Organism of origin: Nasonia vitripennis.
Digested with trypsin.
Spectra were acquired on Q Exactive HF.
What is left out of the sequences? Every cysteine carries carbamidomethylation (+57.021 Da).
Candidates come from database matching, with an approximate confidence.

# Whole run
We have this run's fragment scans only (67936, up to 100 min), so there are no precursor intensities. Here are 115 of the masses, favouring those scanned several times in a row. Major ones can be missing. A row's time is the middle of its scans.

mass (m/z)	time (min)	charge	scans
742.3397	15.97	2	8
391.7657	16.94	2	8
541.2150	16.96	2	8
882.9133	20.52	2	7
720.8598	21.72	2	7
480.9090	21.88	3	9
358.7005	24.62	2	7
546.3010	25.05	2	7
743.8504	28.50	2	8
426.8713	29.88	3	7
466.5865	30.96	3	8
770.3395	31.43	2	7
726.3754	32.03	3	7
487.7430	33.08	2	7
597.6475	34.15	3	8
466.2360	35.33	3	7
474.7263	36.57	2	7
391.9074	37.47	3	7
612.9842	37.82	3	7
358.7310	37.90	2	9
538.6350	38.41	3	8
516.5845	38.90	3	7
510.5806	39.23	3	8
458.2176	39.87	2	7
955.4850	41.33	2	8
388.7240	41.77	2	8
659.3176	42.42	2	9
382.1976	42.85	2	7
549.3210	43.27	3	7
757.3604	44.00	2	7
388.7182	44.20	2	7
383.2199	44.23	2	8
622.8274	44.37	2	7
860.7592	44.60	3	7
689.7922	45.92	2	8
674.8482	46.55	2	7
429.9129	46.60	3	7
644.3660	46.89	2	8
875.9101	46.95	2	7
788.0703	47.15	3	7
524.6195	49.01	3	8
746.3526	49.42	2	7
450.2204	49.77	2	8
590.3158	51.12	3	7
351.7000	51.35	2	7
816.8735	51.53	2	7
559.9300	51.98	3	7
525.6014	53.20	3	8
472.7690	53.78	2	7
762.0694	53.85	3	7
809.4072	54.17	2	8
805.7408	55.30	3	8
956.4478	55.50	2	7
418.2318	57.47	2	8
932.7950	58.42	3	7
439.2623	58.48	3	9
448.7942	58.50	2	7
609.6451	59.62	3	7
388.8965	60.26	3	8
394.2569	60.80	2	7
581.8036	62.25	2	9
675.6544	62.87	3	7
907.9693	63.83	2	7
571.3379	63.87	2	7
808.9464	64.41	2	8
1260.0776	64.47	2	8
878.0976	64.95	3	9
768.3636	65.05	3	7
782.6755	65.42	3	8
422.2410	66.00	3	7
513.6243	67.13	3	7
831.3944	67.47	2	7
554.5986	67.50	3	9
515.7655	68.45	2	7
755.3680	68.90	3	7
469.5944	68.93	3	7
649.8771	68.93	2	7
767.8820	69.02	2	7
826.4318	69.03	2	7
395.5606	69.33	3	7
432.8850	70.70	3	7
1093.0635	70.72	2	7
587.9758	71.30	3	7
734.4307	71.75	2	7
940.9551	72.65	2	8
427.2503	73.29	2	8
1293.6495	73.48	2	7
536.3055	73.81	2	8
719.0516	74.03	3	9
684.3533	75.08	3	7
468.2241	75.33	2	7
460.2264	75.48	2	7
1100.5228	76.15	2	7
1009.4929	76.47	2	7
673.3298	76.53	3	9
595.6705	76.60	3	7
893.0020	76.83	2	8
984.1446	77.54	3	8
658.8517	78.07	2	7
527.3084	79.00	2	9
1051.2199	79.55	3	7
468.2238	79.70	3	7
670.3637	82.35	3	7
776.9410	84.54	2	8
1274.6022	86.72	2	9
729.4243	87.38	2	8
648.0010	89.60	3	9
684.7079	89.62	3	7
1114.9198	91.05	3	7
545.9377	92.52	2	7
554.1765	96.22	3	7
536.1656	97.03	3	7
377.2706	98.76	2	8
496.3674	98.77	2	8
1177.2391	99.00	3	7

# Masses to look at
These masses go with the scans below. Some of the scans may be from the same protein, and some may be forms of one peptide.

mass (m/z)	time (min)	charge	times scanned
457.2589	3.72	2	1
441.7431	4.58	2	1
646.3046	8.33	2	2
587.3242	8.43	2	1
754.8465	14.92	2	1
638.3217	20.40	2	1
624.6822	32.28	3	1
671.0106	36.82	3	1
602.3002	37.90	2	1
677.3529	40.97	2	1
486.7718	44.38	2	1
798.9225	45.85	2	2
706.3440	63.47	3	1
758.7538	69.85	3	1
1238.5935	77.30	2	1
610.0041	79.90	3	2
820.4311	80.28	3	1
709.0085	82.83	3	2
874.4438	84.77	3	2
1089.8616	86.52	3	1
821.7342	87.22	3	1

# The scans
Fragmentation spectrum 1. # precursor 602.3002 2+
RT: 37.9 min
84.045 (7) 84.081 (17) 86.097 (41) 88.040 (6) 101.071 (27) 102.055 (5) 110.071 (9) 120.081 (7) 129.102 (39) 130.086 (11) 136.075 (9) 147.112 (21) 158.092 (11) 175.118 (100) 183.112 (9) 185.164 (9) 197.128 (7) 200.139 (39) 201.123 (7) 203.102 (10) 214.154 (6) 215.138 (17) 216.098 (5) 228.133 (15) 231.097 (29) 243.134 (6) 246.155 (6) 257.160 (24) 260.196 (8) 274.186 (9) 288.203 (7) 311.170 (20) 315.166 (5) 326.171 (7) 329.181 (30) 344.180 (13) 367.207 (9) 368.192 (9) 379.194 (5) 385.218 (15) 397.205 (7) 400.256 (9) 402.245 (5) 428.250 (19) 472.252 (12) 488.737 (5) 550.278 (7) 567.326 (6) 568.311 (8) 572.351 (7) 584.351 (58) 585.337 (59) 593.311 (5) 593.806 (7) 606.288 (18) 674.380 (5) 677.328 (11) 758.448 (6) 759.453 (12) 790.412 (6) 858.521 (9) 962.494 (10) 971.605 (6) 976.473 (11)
Suggested sequence: NLSDHTEFLK
Chance of being right: 0.90
Source protein: Nesprin-1 (A0A7M7IQN9)
Matched peaks:
86.097 → L/I immonium
200.139 → a2
129.102 → y1-H2O
147.112 → y1
84.081 → K-NH3 immonium
228.133 → b2
130.086 → y1-NH3
976.473 → y8
110.071 → H immonium
260.196 → y2
84.045 → E-H2O immonium
120.081 → F immonium
88.040 → D immonium
315.166 → b3
379.194 → y6-NH3^2
102.055 → E immonium
488.737 → y8^2

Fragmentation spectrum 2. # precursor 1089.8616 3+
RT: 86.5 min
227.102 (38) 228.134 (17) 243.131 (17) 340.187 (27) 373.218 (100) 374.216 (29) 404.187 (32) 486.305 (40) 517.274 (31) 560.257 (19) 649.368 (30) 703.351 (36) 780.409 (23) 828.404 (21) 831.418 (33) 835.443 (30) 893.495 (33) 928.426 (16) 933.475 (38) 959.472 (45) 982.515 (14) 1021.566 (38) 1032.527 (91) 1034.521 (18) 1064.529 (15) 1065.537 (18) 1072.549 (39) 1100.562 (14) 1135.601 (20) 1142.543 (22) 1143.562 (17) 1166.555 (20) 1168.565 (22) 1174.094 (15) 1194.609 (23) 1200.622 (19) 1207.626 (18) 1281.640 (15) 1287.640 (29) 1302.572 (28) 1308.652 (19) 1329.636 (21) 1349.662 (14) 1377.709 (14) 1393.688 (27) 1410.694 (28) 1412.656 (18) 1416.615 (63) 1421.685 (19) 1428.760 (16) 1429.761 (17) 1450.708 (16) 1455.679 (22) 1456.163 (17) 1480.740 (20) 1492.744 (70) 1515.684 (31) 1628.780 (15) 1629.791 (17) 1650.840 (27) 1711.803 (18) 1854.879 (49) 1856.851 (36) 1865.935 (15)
Suggested sequence: VHLETSLLQWADYSSSYSQLQQWINDR
Chance of being right: 0.99
Source protein: Nesprin-1 (A0A7M7IQN9)
Matched peaks:
959.472 → y7
1072.549 → y8
1021.566 → b9
1856.851 → y15-H2O
703.351 → y5
831.418 → y6
893.495 → b8
404.187 → y3
517.274 → y4
1287.640 → y10
1393.688 → b12
1480.740 → b25-H2O^2
1200.622 → y9
1711.803 → y14
1207.626 → b10
1450.708 → y11

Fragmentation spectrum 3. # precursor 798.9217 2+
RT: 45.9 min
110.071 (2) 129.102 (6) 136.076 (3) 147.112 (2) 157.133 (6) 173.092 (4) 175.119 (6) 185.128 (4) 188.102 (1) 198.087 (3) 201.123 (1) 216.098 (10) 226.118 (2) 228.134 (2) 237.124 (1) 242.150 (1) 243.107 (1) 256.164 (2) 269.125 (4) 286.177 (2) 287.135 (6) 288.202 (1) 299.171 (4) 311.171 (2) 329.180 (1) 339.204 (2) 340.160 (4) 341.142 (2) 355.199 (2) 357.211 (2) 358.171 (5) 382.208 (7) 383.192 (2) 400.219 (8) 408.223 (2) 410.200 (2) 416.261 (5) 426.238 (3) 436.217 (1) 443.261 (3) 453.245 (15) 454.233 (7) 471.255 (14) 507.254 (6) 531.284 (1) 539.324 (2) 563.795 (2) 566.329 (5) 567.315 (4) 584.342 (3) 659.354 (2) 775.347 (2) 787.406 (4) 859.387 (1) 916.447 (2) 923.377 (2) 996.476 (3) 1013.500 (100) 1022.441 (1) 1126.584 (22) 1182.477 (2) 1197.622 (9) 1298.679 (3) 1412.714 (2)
Suggested sequence: AINTALPEQQDQLR
Chance of being right: 0.99
Source protein: Nesprin-1 (A0A7M7IQN9)
Matched peaks:
1013.500 → y8
1126.584 → y9
453.245 → b5-H2O
471.255 → b5
216.098 → NT internal
1197.622 → y10
400.219 → b4
382.208 → b4-H2O
454.233 → b5-NH3
287.135 → NTA internal
157.133 → a2
175.119 → y1
507.254 → y8^2
416.261 → y3
566.329 → b6-H2O
185.128 → b2
787.406 → y6
299.171 → b3
567.315 → b6-NH3
269.125 → NTA-H2O internal
173.092 → TA internal
996.476 → y8-NH3
198.087 → NT-H2O internal
1298.679 → y11
584.342 → b6
443.261 → a5
1412.714 → y12
383.192 → b4-NH3
228.134 → IN internal
916.447 → y7
286.177 → TAL internal
563.795 → y9^2
311.171 → INT-H2O internal
531.284 → y4
288.202 → y2
242.150 → QL internal
329.180 → INT internal
188.102 → NT-CO internal

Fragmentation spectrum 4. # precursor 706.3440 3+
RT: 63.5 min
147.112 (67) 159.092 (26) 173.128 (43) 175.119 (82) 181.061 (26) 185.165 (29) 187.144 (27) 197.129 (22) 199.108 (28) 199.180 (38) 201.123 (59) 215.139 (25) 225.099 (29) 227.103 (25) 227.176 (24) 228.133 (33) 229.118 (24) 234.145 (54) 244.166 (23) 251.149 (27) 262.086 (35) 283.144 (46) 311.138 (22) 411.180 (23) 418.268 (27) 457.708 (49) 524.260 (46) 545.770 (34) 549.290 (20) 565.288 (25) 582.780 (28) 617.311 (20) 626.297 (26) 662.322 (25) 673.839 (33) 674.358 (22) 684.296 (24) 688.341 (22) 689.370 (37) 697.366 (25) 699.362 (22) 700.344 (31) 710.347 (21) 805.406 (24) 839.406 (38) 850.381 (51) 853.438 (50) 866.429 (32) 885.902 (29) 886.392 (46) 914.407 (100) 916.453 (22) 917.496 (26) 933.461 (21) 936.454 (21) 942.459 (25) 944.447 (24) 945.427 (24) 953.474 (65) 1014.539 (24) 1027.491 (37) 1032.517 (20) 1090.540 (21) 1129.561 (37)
Suggested sequence: YRNEVHDIHSWFDALSK
Chance of being right: 0.99
Source protein: Nesprin-1 (A0A7M7IQN9)
Matched peaks:
914.407 → b7
147.112 → y1
953.474 → y8
201.123 → y4-NH3^2
234.145 → y2
850.381 → b13^2
457.708 → b7^2
524.260 → IHSW internal
1027.491 → b8
545.770 → y9^2
866.429 → y7
700.344 → precursor-H2O^3
885.902 → b14^2
582.780 → b9^2
418.268 → y4
626.297 → b10^2
159.092 → W immonium
662.322 → b5
942.459 → b15^2
411.180 → HSW internal
1090.540 → y9
936.454 → y8-NH3

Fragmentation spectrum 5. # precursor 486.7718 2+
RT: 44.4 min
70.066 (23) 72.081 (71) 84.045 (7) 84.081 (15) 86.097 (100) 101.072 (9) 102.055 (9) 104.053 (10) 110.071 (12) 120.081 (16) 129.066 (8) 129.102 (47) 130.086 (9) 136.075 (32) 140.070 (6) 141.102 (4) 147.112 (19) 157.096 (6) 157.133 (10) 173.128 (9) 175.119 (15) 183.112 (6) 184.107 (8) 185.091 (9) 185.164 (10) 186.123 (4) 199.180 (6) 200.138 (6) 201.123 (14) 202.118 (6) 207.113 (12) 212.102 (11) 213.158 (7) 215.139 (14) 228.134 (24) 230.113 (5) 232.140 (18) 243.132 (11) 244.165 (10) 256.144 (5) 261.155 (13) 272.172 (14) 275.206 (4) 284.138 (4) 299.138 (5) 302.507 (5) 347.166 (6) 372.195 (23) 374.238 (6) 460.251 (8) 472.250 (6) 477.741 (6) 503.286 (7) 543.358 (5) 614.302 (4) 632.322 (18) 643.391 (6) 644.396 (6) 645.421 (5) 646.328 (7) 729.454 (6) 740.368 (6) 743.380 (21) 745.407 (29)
Suggested sequence: AGVLEELNK
Chance of being right: 0.99
Source protein: Nesprin-1 (A0A7M7IQN9)
Matched peaks:
86.097 → L/I immonium
72.081 → V immonium
129.102 → y1-H2O
745.407 → y6
228.134 → b3
147.112 → y1
632.322 → y5
84.081 → K-NH3 immonium
261.155 → y2
130.086 → y1-NH3
102.055 → E immonium
101.072 → a2
129.066 → b2
503.286 → y4
84.045 → E-H2O immonium
374.238 → y3
200.138 → a3
Likely co-fragmented peptide: QTPWLDGR, 2+, precursor 486.75. Ions: y1 175.119, b2 230.113, y2 232.140, y3 347.166, y4 460.251, y5 646.328, y6 743.380

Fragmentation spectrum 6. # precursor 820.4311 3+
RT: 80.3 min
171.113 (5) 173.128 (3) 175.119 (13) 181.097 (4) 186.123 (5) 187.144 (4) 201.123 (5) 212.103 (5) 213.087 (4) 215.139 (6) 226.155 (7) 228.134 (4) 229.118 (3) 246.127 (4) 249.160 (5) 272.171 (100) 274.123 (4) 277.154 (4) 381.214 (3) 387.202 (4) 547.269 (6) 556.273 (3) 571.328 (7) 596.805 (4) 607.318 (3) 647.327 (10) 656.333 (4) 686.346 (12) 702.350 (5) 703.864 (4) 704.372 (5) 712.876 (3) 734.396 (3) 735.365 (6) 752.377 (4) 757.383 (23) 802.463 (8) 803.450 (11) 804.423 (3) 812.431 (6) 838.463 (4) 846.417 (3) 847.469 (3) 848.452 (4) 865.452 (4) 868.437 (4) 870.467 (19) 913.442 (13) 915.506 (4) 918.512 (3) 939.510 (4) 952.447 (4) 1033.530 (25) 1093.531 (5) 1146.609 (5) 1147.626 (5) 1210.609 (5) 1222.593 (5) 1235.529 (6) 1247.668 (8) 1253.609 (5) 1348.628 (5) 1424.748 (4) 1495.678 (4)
Suggested sequence: YPKPDTPNPTVTLYIADLADPR via the M+2 peak
Chance of being right: 0.90
Matched peaks:
272.171 → y2
1033.530 → y9
757.383 → y7
870.467 → y8
913.442 → b8
175.119 → y1
686.346 → y6
647.327 → b12-H2O^2
1247.668 → y11
226.155 → PK internal
547.269 → b10-H2O^2
215.139 → TL internal
1093.531 → b10-H2O
201.123 → TV internal
1146.609 → y10
1210.609 → b11
704.372 → b13-H2O^2 isotope
212.103 → PN internal
702.350 → b6
187.144 → TL-CO internal
387.202 → y3
596.805 → b11-H2O^2
213.087 → PD internal
656.333 → b12^2
703.864 → b13-H2O^2
277.154 → y5-H2O^2
1424.748 → b13
173.128 → TV-CO internal
229.118 → DL internal
712.876 → b13^2
556.273 → b10^2

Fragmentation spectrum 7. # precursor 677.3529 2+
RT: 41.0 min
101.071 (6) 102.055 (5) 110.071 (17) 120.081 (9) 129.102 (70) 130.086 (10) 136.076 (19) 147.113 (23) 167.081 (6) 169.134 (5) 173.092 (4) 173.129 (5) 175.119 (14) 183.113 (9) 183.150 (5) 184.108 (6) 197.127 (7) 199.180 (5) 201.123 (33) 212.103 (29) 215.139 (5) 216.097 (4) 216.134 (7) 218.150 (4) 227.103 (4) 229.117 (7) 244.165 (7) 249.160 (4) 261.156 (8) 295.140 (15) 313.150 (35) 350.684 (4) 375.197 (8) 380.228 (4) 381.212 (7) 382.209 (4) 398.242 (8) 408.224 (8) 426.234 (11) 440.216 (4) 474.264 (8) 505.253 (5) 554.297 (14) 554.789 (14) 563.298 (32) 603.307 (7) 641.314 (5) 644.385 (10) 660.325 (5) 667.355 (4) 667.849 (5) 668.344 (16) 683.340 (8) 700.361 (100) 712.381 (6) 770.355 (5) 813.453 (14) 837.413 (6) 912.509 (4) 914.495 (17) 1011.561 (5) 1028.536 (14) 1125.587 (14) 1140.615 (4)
Suggested sequence: EVPNTLPEVNNK
Chance of being right: 0.99
Source protein: Nesprin-1 (A0A7M7IQN9)
Matched peaks:
700.361 → y6
129.102 → y1-H2O
313.150 → PNT internal
201.123 → a2
563.298 → y10^2
212.103 → PN internal
147.113 → y1
914.495 → y8
668.344 → precursor-H2O^2
295.140 → PNT-H2O internal
554.297 → y10-H2O^2
554.789 → y10-NH3^2
1028.536 → y9
1125.587 → y10
813.453 → y7
426.234 → PNTL internal
130.086 → y1-NH3
375.197 → y3
474.264 → y4
261.156 → y2
683.340 → y6-NH3
229.117 → b2
603.307 → y5
197.127 → VP internal
184.108 → PN-CO internal
102.055 → a1
215.139 → TL internal
169.134 → VP-CO internal
350.684 → y6^2
440.216 → b4
216.097 → NT internal
227.103 → PE internal

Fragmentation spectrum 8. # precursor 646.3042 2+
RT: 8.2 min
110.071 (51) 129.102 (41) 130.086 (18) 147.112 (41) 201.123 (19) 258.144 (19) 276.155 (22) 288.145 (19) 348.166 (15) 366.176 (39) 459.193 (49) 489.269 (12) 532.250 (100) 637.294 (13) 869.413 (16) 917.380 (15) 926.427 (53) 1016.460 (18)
Suggested sequence: DIHGHNENVEK
Chance of being right: 0.99
Source protein: Nesprin-1 (A0A7M7IQN9)
Matched peaks:
532.250 → y9^2
926.427 → y8
110.071 → H immonium
459.193 → b8^2
147.112 → y1
129.102 → y1-H2O
366.176 → b3
276.155 → y2
201.123 → a2
258.144 → y2-H2O
130.086 → y1-NH3
1016.460 → b9
869.413 → y7
348.166 → b3-H2O
917.380 → b8
637.294 → precursor-H2O^2
489.269 → y4

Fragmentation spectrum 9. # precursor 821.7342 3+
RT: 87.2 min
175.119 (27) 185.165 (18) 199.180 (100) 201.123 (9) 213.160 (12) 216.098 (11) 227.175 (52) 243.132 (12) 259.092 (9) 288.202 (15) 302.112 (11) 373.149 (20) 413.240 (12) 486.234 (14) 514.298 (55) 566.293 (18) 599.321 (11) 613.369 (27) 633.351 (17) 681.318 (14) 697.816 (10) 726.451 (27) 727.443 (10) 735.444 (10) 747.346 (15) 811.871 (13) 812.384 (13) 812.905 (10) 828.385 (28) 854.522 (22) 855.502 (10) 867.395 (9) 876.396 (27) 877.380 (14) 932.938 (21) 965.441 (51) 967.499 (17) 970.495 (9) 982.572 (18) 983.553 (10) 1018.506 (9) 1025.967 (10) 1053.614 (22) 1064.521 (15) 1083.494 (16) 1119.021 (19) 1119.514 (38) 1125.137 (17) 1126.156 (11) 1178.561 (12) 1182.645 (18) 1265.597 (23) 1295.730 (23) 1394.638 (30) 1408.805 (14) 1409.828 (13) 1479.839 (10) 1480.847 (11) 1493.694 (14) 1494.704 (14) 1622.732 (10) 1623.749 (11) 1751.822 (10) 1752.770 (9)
Suggested sequence: LIADWLEEVESNVHFDEVYR
Chance of being right: 0.99
Source protein: Nesprin-1 (A0A7M7IQN9)
Matched peaks:
199.180 → a2
227.175 → b2
965.441 → y7
1119.514 → y18^2 isotope
1394.638 → y11
828.385 → y6
876.396 → y14^2
175.119 → y1
1265.597 → y10
932.938 → y15^2
373.149 → ADW internal
1119.021 → y18^2
566.293 → y4
1083.494 → y17^2
1064.521 → y8
747.346 → y12^2
681.318 → y5
486.234 → IADW internal
1494.704 → y12 isotope
1493.694 → y12
811.871 → y13^2
413.240 → b4
1178.561 → y9
243.132 → LE internal
302.112 → DW internal
599.321 → b5
1751.822 → y14
697.816 → y11^2
1025.967 → y16^2
1622.732 → y13
970.495 → b8
867.395 → y14-H2O^2
259.092 → EE internal

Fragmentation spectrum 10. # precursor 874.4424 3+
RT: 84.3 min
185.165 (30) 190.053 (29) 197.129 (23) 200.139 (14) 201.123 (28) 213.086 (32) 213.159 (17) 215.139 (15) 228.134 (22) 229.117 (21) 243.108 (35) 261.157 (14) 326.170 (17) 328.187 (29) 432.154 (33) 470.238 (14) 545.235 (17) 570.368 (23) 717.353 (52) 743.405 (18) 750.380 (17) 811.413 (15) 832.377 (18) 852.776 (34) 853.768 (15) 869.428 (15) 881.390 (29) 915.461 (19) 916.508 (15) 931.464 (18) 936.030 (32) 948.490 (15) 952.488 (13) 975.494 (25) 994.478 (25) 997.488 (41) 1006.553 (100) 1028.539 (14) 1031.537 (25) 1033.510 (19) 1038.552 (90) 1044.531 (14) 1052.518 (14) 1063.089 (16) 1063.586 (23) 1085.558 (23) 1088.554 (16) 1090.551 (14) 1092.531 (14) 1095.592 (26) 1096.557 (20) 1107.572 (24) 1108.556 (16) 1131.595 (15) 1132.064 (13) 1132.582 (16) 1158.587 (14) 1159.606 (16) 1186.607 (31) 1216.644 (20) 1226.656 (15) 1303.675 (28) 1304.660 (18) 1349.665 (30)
Suggested sequence: VEQAELCSILREEISAATAAAETR via the M+3 peak
Chance of being right: 0.35
Source protein: Nesprin-1 (A0A7M7IQN9), if the peptide is right
Matched peaks:
1186.607 → y22-H2O^2
201.123 → a2
1031.537 → y19^2
1107.572 → b21^2
229.117 → b2
931.464 → y10-NH3
948.490 → y10
1131.595 → y21^2
1044.531 → y11-NH3

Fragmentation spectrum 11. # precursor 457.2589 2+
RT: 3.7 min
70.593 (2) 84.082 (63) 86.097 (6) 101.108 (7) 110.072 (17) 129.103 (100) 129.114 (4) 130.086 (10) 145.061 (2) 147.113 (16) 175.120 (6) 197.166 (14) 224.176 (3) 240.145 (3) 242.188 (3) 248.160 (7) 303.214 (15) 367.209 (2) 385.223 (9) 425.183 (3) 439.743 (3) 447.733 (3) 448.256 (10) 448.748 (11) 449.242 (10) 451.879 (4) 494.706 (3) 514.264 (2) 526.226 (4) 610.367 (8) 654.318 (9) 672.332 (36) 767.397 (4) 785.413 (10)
Suggested sequence: KISAEHTK
Chance of being right: 0.99
Source protein: Nesprin-1 (A0A7M7IQN9)
Matched peaks:
129.103 → y1-H2O
84.082 → K-NH3 immonium
672.332 → y6
110.072 → H immonium
147.113 → y1
448.748 → precursor-NH3^2
785.413 → y7
130.086 → y1-NH3
448.256 → precursor-H2O^2
385.223 → y3
654.318 → y6-H2O
248.160 → y2
101.108 → a1
86.097 → L/I immonium
767.397 → b7
242.188 → b2
224.176 → b2-H2O
367.209 → y3-H2O
514.264 → y4

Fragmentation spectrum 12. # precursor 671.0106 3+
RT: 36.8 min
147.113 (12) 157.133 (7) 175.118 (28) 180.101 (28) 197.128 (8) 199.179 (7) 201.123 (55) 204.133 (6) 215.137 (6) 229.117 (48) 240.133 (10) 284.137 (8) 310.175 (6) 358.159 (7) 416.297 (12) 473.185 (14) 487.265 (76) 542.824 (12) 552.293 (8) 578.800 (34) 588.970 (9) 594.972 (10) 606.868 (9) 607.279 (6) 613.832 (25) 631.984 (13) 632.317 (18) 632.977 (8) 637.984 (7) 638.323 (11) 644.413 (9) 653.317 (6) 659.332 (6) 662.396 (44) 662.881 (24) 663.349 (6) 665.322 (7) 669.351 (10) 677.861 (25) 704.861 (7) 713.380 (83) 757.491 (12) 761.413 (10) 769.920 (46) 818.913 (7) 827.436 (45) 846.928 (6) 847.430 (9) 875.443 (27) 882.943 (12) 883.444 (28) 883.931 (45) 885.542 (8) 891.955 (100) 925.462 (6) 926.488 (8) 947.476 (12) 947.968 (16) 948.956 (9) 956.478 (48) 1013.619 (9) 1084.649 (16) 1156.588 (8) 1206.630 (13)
Suggested sequence: VEEDIAQHNTLTSEIRR
Chance of being right: 0.99
Source protein: Nesprin-1 (A0A7M7IQN9)
Matched peaks:
891.955 → y15^2
713.380 → y12^2
201.123 → a2
229.117 → b2
956.478 → y16^2
769.920 → y13^2
827.436 → y14^2
883.444 → y15-NH3^2
175.118 → y1
613.832 → y10^2
677.861 → y11^2
947.968 → y16-NH3^2
473.185 → b4
947.476 → y16-H2O^2
882.943 → y15-H2O^2
638.323 → y16^3 isotope
594.972 → y15^3
669.351 → y11-NH3^2
197.128 → TL-H2O internal
704.861 → y12-NH3^2
358.159 → b3
637.984 → y16^3
215.137 → TL internal
Likely co-fragmented peptide: EKAQQLLDKLR, 2+, precursor 671.39. Ions: y3 416.297, y6 757.491, b8 926.488, y9 1084.649

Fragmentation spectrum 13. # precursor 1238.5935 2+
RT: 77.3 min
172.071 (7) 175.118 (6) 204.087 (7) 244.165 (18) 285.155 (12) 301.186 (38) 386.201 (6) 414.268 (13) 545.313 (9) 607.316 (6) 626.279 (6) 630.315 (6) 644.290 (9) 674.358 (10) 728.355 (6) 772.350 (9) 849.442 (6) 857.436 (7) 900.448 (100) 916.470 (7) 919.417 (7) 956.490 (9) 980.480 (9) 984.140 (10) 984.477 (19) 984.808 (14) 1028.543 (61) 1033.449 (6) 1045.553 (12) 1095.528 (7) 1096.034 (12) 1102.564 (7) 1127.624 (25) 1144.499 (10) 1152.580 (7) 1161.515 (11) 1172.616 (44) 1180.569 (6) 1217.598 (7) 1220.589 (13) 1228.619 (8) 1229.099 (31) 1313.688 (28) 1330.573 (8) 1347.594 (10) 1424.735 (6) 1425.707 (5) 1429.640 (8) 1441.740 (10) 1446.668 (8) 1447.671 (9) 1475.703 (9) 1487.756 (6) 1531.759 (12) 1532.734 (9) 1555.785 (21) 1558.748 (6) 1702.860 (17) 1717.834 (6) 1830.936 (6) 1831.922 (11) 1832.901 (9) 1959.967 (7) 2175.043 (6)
Suggested sequence: LGDQVMDSVSNLDSQQIEEQIK
Chance of being right: 0.90
Source protein: Nesprin-1 (A0A7M7IQN9)
Matched peaks:
1531.759 → y13
1096.034 → y19^2
1832.901 → y16
1217.598 → y10
1102.564 → y9
1717.834 → y15

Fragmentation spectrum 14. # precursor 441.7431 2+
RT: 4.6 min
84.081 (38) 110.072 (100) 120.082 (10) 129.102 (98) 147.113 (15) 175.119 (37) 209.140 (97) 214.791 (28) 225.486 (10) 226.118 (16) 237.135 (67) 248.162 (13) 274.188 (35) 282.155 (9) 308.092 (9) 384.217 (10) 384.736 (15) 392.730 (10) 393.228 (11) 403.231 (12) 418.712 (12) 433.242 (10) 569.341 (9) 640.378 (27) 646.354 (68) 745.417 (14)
Suggested sequence: HVKDEVR
Chance of being right: 0.99
Source protein: Nesprin-1 (A0A7M7IQN9)
Matched peaks:
110.072 → H immonium
209.140 → a2
646.354 → y5
237.135 → b2
84.081 → K-NH3 immonium
175.119 → y1
274.188 → y2
745.417 → y6
403.231 → y3

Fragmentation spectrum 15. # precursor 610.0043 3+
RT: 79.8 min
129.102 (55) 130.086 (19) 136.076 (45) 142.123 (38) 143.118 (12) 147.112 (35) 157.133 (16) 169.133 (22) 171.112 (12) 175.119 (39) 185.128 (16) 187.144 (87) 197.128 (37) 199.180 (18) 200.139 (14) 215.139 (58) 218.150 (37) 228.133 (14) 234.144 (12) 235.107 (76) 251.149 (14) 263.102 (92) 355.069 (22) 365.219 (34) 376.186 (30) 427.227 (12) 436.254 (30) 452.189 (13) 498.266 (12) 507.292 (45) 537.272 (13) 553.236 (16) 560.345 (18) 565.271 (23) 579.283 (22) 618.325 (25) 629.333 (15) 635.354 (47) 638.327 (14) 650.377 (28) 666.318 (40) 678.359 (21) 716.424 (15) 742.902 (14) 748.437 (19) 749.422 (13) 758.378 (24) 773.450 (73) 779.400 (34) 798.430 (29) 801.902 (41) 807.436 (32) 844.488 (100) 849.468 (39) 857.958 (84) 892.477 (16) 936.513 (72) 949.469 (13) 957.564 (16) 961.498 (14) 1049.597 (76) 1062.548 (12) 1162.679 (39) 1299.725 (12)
Suggested sequence: ITEGQHLLSTLQAAFAK
Chance of being right: 0.99
Source protein: Nesprin-1 (A0A7M7IQN9)
Matched peaks:
187.144 → a2
857.958 → y16^2
1049.597 → y10
936.513 → y9
215.139 → b2
129.102 → y1-H2O
635.354 → y6
507.292 → y5
666.318 → b6
1162.679 → y11
218.150 → y2
197.128 → b2-H2O
147.112 → y1
365.219 → y3
779.400 → b7
807.436 → y15^2
436.254 → y4
798.430 → y15-H2O^2
650.377 → y12^2
618.325 → y6-NH3
748.437 → y7
130.086 → y1-NH3
892.477 → b8
742.902 → y14^2
961.498 → b9-H2O
638.327 → a6
251.149 → HL internal
200.139 → y2-H2O
452.189 → EGQH internal
1062.548 → b10-H2O
1299.725 → y12
Likely co-fragmented peptide: DFIAGGVAAAISK, 2+, precursor 610.34. Ions: y2 234.144, b2 263.102, b3 376.186, y8 716.424, y9 773.450, y10 844.488

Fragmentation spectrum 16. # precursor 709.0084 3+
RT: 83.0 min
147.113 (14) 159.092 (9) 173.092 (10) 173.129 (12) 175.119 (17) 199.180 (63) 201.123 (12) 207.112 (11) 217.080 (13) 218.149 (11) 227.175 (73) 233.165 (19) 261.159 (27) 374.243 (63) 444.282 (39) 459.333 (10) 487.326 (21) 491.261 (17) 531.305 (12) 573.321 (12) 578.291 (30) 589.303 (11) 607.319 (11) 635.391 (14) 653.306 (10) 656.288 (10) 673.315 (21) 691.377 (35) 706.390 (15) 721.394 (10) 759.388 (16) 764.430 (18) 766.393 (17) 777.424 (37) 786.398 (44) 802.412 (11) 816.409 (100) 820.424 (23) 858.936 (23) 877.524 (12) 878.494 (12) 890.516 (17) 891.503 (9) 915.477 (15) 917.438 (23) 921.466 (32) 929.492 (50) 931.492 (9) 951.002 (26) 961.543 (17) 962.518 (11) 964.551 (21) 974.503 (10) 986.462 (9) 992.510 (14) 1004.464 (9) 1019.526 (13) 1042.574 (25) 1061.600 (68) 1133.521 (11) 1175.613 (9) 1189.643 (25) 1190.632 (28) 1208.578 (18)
Suggested sequence: KSDIDNLMSEATELSSWAK
Chance of being right: 0.99
Source protein: Nesprin-1 (A0A7M7IQN9)
Matched peaks:
786.398 → b7
691.377 → y6
921.466 → y8
578.291 → y5
820.424 → y7
917.438 → b8
673.315 → b6
1208.578 → y11
491.261 → y4
992.510 → y9
147.113 → y1
201.123 → y2-NH3
802.412 → y7-H2O
218.149 → y2
1133.521 → b10
653.306 → b12^2
656.288 → b6-NH3
1004.464 → b9
986.462 → b9-H2O
159.092 → W immonium
Likely co-fragmented peptide: ILFLLGADEPSIK, 2+, precursor 708.41. Ions: b2 227.175, b3 374.243, y4 444.282, b4 487.326, y5 573.321, y7 759.388, y8 816.409, y9 929.492, y10 1042.574, y11 1189.643

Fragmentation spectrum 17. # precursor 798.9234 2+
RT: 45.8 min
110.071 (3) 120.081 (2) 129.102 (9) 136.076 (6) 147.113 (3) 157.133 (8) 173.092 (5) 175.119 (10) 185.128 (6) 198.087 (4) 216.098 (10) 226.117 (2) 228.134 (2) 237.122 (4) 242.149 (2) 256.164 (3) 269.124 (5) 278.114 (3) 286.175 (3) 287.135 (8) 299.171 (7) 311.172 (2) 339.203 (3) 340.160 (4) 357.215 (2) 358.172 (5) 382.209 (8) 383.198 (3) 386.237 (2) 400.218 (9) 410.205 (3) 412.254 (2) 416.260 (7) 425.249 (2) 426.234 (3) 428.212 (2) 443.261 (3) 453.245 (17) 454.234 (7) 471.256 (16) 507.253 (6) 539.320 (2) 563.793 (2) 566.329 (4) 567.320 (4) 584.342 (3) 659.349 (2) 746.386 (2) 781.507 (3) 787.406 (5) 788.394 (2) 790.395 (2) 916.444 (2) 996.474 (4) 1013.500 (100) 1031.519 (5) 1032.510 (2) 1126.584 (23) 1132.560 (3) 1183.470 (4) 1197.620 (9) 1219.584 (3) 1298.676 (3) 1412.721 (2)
The same precursor as scan 3 and at about the same time. The peaks in common include that scan's y7, y8, y8^2, y9, y9^2, y10, y11 and y12.
Suggested sequence: AINTALPEQQDQLR
Chance of being right: 0.99
Source protein: Nesprin-1 (A0A7M7IQN9)
Matched peaks:
1013.500 → y8
1126.584 → y9
453.245 → b5-H2O
471.256 → b5
175.119 → y1
216.098 → NT internal
400.218 → b4
1197.620 → y10
382.209 → b4-H2O
157.133 → a2
287.135 → NTA internal
416.260 → y3
299.171 → b3
185.128 → b2
507.253 → y8^2
173.092 → TA internal
269.124 → NTA-H2O internal
787.406 → y6
566.329 → b6-H2O
198.087 → NT-H2O internal
996.474 → y8-NH3
1298.676 → y11
443.261 → a5
286.175 → TAL internal
584.342 → b6
1412.721 → y12
659.349 → y5
916.444 → y7
563.793 → y9^2
228.134 → IN internal
242.149 → QL internal

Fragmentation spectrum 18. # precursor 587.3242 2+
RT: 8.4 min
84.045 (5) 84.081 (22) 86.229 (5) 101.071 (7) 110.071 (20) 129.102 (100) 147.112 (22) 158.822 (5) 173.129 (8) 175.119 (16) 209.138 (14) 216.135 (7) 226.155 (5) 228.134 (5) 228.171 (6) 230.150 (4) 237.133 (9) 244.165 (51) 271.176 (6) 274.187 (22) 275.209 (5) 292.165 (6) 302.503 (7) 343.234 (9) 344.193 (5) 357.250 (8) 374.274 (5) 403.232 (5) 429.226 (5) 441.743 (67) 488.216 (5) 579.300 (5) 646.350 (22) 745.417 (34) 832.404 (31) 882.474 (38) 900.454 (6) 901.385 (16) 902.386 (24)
Compared with scan 14, the neutral mass is about 291.16 Da heavier. The peaks in common include that scan's y1, y2, y3, y5 and y6.
Suggested sequence: YKHVKDEVR
Chance of being right: 0.99
Source protein: Nesprin-1 (A0A7M7IQN9)
Matched peaks:
441.743 → y7^2
882.474 → y7
745.417 → y6
646.350 → y5
84.081 → K-NH3 immonium
274.187 → y2
110.071 → H immonium
175.119 → y1
292.165 → b2
900.454 → b7
84.045 → E-H2O immonium
403.232 → y3
429.226 → b3

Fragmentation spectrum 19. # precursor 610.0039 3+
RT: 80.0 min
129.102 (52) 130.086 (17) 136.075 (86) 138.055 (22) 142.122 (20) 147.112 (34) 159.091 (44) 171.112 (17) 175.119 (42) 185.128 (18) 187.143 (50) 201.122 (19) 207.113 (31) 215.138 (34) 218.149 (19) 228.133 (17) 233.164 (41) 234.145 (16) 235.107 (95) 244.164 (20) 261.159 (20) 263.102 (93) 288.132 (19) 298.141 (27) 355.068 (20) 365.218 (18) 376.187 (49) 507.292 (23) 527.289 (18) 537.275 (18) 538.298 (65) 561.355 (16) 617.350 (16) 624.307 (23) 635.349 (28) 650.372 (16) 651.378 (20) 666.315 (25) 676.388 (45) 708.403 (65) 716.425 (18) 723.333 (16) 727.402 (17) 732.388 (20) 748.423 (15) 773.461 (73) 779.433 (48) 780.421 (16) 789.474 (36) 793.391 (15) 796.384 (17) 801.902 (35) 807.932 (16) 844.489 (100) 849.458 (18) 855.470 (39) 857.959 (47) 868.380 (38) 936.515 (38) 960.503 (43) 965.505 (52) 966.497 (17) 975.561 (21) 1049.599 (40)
Same precursor as scan 15 and at about the same time. Shared peaks include scan 15's y2, y3, y5, y6, y9, y10, y12^2 and y16^2.
Suggested sequence: ITEGQHLLSTLQAAFAK
Chance of being right: 0.99
Source protein: Nesprin-1 (A0A7M7IQN9)
Matched peaks:
129.102 → y1-H2O
187.143 → a2
857.959 → y16^2
1049.599 → y10
936.515 → y9
147.112 → y1
215.138 → b2
635.349 → y6
666.315 → b6
507.292 → y5
732.388 → b14^2
201.122 → y2-NH3
218.149 → y2
365.218 → y3
130.086 → y1-NH3
650.372 → y12^2

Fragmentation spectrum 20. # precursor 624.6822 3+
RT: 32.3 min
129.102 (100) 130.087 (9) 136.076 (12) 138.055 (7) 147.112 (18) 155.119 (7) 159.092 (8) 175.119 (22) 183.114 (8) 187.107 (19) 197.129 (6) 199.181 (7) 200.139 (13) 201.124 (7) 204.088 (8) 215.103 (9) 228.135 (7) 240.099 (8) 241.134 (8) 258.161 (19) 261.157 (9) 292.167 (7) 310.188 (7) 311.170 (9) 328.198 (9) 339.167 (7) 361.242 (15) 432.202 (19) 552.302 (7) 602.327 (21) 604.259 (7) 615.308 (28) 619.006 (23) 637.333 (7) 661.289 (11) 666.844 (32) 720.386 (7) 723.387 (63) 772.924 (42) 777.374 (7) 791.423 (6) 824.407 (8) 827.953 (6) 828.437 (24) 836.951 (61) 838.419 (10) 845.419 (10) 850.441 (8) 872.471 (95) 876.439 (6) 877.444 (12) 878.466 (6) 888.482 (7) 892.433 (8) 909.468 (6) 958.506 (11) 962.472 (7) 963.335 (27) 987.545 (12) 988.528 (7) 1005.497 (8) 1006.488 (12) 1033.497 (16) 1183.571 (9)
Suggested sequence: KAQVLETTAQGIEATRR
Chance of being right: 0.90
Source protein: Nesprin-1 (A0A7M7IQN9)
Matched peaks:
872.471 → y16^2
723.387 → y13^2
836.951 → y15^2
772.924 → y14^2
666.844 → y12^2
828.437 → y15-NH3^2
619.006 → precursor-NH3^3
175.119 → y1
602.327 → y11^2
200.139 → b2
311.170 → b3-NH3
328.198 → b3
183.114 → b2-NH3
310.188 → b3-H2O
228.135 → QV internal
827.953 → y15-H2O^2

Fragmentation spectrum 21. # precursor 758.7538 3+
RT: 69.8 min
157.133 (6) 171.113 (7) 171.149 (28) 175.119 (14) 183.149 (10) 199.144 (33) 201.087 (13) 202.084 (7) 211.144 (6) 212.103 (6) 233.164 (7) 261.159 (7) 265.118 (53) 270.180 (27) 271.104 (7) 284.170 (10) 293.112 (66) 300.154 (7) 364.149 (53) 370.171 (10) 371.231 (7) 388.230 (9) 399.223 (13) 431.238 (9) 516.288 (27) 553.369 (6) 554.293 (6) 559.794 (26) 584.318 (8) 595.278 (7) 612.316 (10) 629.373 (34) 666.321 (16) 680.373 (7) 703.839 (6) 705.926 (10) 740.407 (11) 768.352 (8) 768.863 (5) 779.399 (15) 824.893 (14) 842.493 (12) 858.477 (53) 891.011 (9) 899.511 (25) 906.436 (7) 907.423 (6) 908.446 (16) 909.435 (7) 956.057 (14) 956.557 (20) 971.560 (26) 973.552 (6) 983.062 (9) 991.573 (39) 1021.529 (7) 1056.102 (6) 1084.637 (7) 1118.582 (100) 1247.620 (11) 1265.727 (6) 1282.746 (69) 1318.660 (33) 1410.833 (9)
Suggested sequence: YEALNSSVKPTILTQLQNVR
Chance of being right: 0.99
Source protein: Nesprin-1 (A0A7M7IQN9)
Matched peaks:
1282.746 → y11
293.112 → b2
265.118 → a2
858.477 → y7
364.149 → b3
991.573 → y18^2
629.373 → y5
516.288 → y4
971.560 → y8
899.511 → y16^2
956.557 → y17^2 isotope
175.119 → y1
956.057 → y17^2
201.087 → EA internal
842.493 → y15^2
740.407 → y6-NH3
705.926 → y12^2
983.062 → y18-NH3^2
1410.833 → y12
388.230 → y3
1084.637 → y9
202.084 → NS internal
1056.102 → y19^2
1265.727 → y11-NH3

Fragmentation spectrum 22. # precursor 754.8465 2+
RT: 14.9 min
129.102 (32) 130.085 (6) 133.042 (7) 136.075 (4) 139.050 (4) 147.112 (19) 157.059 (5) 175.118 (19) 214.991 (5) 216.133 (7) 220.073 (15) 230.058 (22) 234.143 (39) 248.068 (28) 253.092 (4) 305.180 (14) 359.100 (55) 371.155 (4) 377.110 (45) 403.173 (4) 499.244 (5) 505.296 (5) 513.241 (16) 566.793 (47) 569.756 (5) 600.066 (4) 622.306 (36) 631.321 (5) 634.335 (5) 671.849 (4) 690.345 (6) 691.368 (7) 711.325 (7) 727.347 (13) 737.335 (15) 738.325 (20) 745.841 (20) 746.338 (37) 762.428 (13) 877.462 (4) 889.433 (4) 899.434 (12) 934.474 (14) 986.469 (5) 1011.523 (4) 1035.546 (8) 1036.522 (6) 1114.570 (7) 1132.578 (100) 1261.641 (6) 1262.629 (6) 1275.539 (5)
Suggested sequence: CSEPTGDKESLASK
Chance of being right: 0.99
Source protein: Nesprin-1 (A0A7M7IQN9)
Matched peaks:
1132.578 → y11
359.100 → b3-H2O
566.793 → y11^2
377.110 → b3
234.143 → y2
746.338 → precursor-NH3^2
622.306 → y12-H2O^2
129.102 → y1-H2O
248.068 → b2
230.058 → b2-H2O
745.841 → precursor-H2O^2
147.112 → y1
220.073 → a2
934.474 → y9
305.180 → y3
762.428 → y7
1114.570 → y11-H2O
216.133 → y2-H2O
133.042 → a1
1261.641 → y12
130.085 → y1-NH3
631.321 → y12^2
634.335 → y6
1275.539 → b12
505.296 → y5
499.244 → PTGDK internal
371.155 → PTGD internal
877.462 → y8

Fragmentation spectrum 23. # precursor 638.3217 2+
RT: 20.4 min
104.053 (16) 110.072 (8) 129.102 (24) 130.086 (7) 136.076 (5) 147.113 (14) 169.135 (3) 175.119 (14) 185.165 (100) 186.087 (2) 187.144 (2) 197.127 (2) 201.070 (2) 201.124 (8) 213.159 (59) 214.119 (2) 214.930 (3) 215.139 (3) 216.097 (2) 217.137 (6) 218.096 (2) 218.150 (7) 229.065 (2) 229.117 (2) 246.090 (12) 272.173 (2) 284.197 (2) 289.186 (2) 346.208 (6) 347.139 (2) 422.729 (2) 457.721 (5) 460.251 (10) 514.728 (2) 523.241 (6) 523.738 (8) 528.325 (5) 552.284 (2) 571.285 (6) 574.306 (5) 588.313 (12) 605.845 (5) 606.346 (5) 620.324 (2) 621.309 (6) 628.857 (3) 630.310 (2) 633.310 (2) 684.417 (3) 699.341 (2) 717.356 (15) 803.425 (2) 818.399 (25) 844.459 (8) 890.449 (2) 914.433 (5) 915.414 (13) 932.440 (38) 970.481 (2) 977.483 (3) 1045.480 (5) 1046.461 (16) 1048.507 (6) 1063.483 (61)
Suggested sequence: VIMNTEQNGAAK
Chance of being right: 0.99
Source protein: Nesprin-1 (A0A7M7IQN9)
Matched peaks:
185.165 → a2
1063.483 → y10
213.159 → b2
932.440 → y9
818.399 → y8
129.102 → y1-H2O
104.053 → M immonium
1046.461 → y10-NH3
717.356 → y7
147.113 → y1
915.414 → y9-NH3
246.090 → MN internal
588.313 → y6
460.251 → y5
523.738 → y10-H2O^2 isotope
201.124 → y2-NH3
218.150 → y2
130.086 → y1-NH3
523.241 → y10-H2O^2
346.208 → y4
571.285 → y6-NH3
457.721 → y9-H2O^2
914.433 → y9-H2O
1045.480 → y10-H2O
216.097 → NT internal
289.186 → y3
218.096 → MN-CO internal
347.139 → MNT internal
699.341 → y7-H2O

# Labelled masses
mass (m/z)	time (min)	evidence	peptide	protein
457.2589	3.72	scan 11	KISAEHTK	Nesprin-1 (A0A7M7IQN9)
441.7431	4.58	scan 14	HVKDEVR	Nesprin-1 (A0A7M7IQN9)
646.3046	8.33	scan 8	DIHGHNENVEK	Nesprin-1 (A0A7M7IQN9)
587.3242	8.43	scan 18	YKHVKDEVR	Nesprin-1 (A0A7M7IQN9)
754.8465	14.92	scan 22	CSEPTGDKESLASK	Nesprin-1 (A0A7M7IQN9)
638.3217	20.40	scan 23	VIMNTEQNGAAK	Nesprin-1 (A0A7M7IQN9)
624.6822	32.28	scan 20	KAQVLETTAQGIEATRR	Nesprin-1 (A0A7M7IQN9)
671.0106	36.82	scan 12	VEEDIAQHNTLTSEIRR	Nesprin-1 (A0A7M7IQN9)
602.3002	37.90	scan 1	NLSDHTEFLK	Nesprin-1 (A0A7M7IQN9)
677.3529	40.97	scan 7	EVPNTLPEVNNK	Nesprin-1 (A0A7M7IQN9)
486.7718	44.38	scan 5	AGVLEELNK	Nesprin-1 (A0A7M7IQN9)
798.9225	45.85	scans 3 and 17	AINTALPEQQDQLR	Nesprin-1 (A0A7M7IQN9)
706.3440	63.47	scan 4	YRNEVHDIHSWFDALSK	Nesprin-1 (A0A7M7IQN9)
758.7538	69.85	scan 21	YEALNSSVKPTILTQLQNVR	Nesprin-1 (A0A7M7IQN9)
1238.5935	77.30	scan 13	LGDQVMDSVSNLDSQQIEEQIK	Nesprin-1 (A0A7M7IQN9)
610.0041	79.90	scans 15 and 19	ITEGQHLLSTLQAAFAK	Nesprin-1 (A0A7M7IQN9)
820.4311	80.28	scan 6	YPKPDTPNPTVTLYIADLADPR via the M+2 peak	-
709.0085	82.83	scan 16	KSDIDNLMSEATELSSWAK	Nesprin-1 (A0A7M7IQN9)
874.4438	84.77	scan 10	VEQAELCSILREEISAATAAAETR via the M+3 peak (only a guess)	Nesprin-1 (A0A7M7IQN9), if the peptide is right
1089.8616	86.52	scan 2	VHLETSLLQWADYSSSYSQLQQWINDR	Nesprin-1 (A0A7M7IQN9)
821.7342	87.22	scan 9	LIADWLEEVESNVHFDEVYR	Nesprin-1 (A0A7M7IQN9)

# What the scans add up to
- Scans 1, 2, 3, 4, 5, 7, 8, 9, 11, 12, 13, 14, 15, 16, 17, 18, 19, 20, 21, 22 and 23: 19 peptides of Nesprin-1 (A0A7M7IQN9). These scans cover residues 5110-5136, 5255-5268, 5472-5483, 5511-5522, 5552-5560, 5564-5583, 5602-5612, 5785-5792, 5864-5873, 5915-5945, 6017-6025, 6028-6046, 6152-6171, 6446-6462, 6503-6524, 6540-6556 and 6695-6711 of its 15739 residues. Scan 10 may belong here too.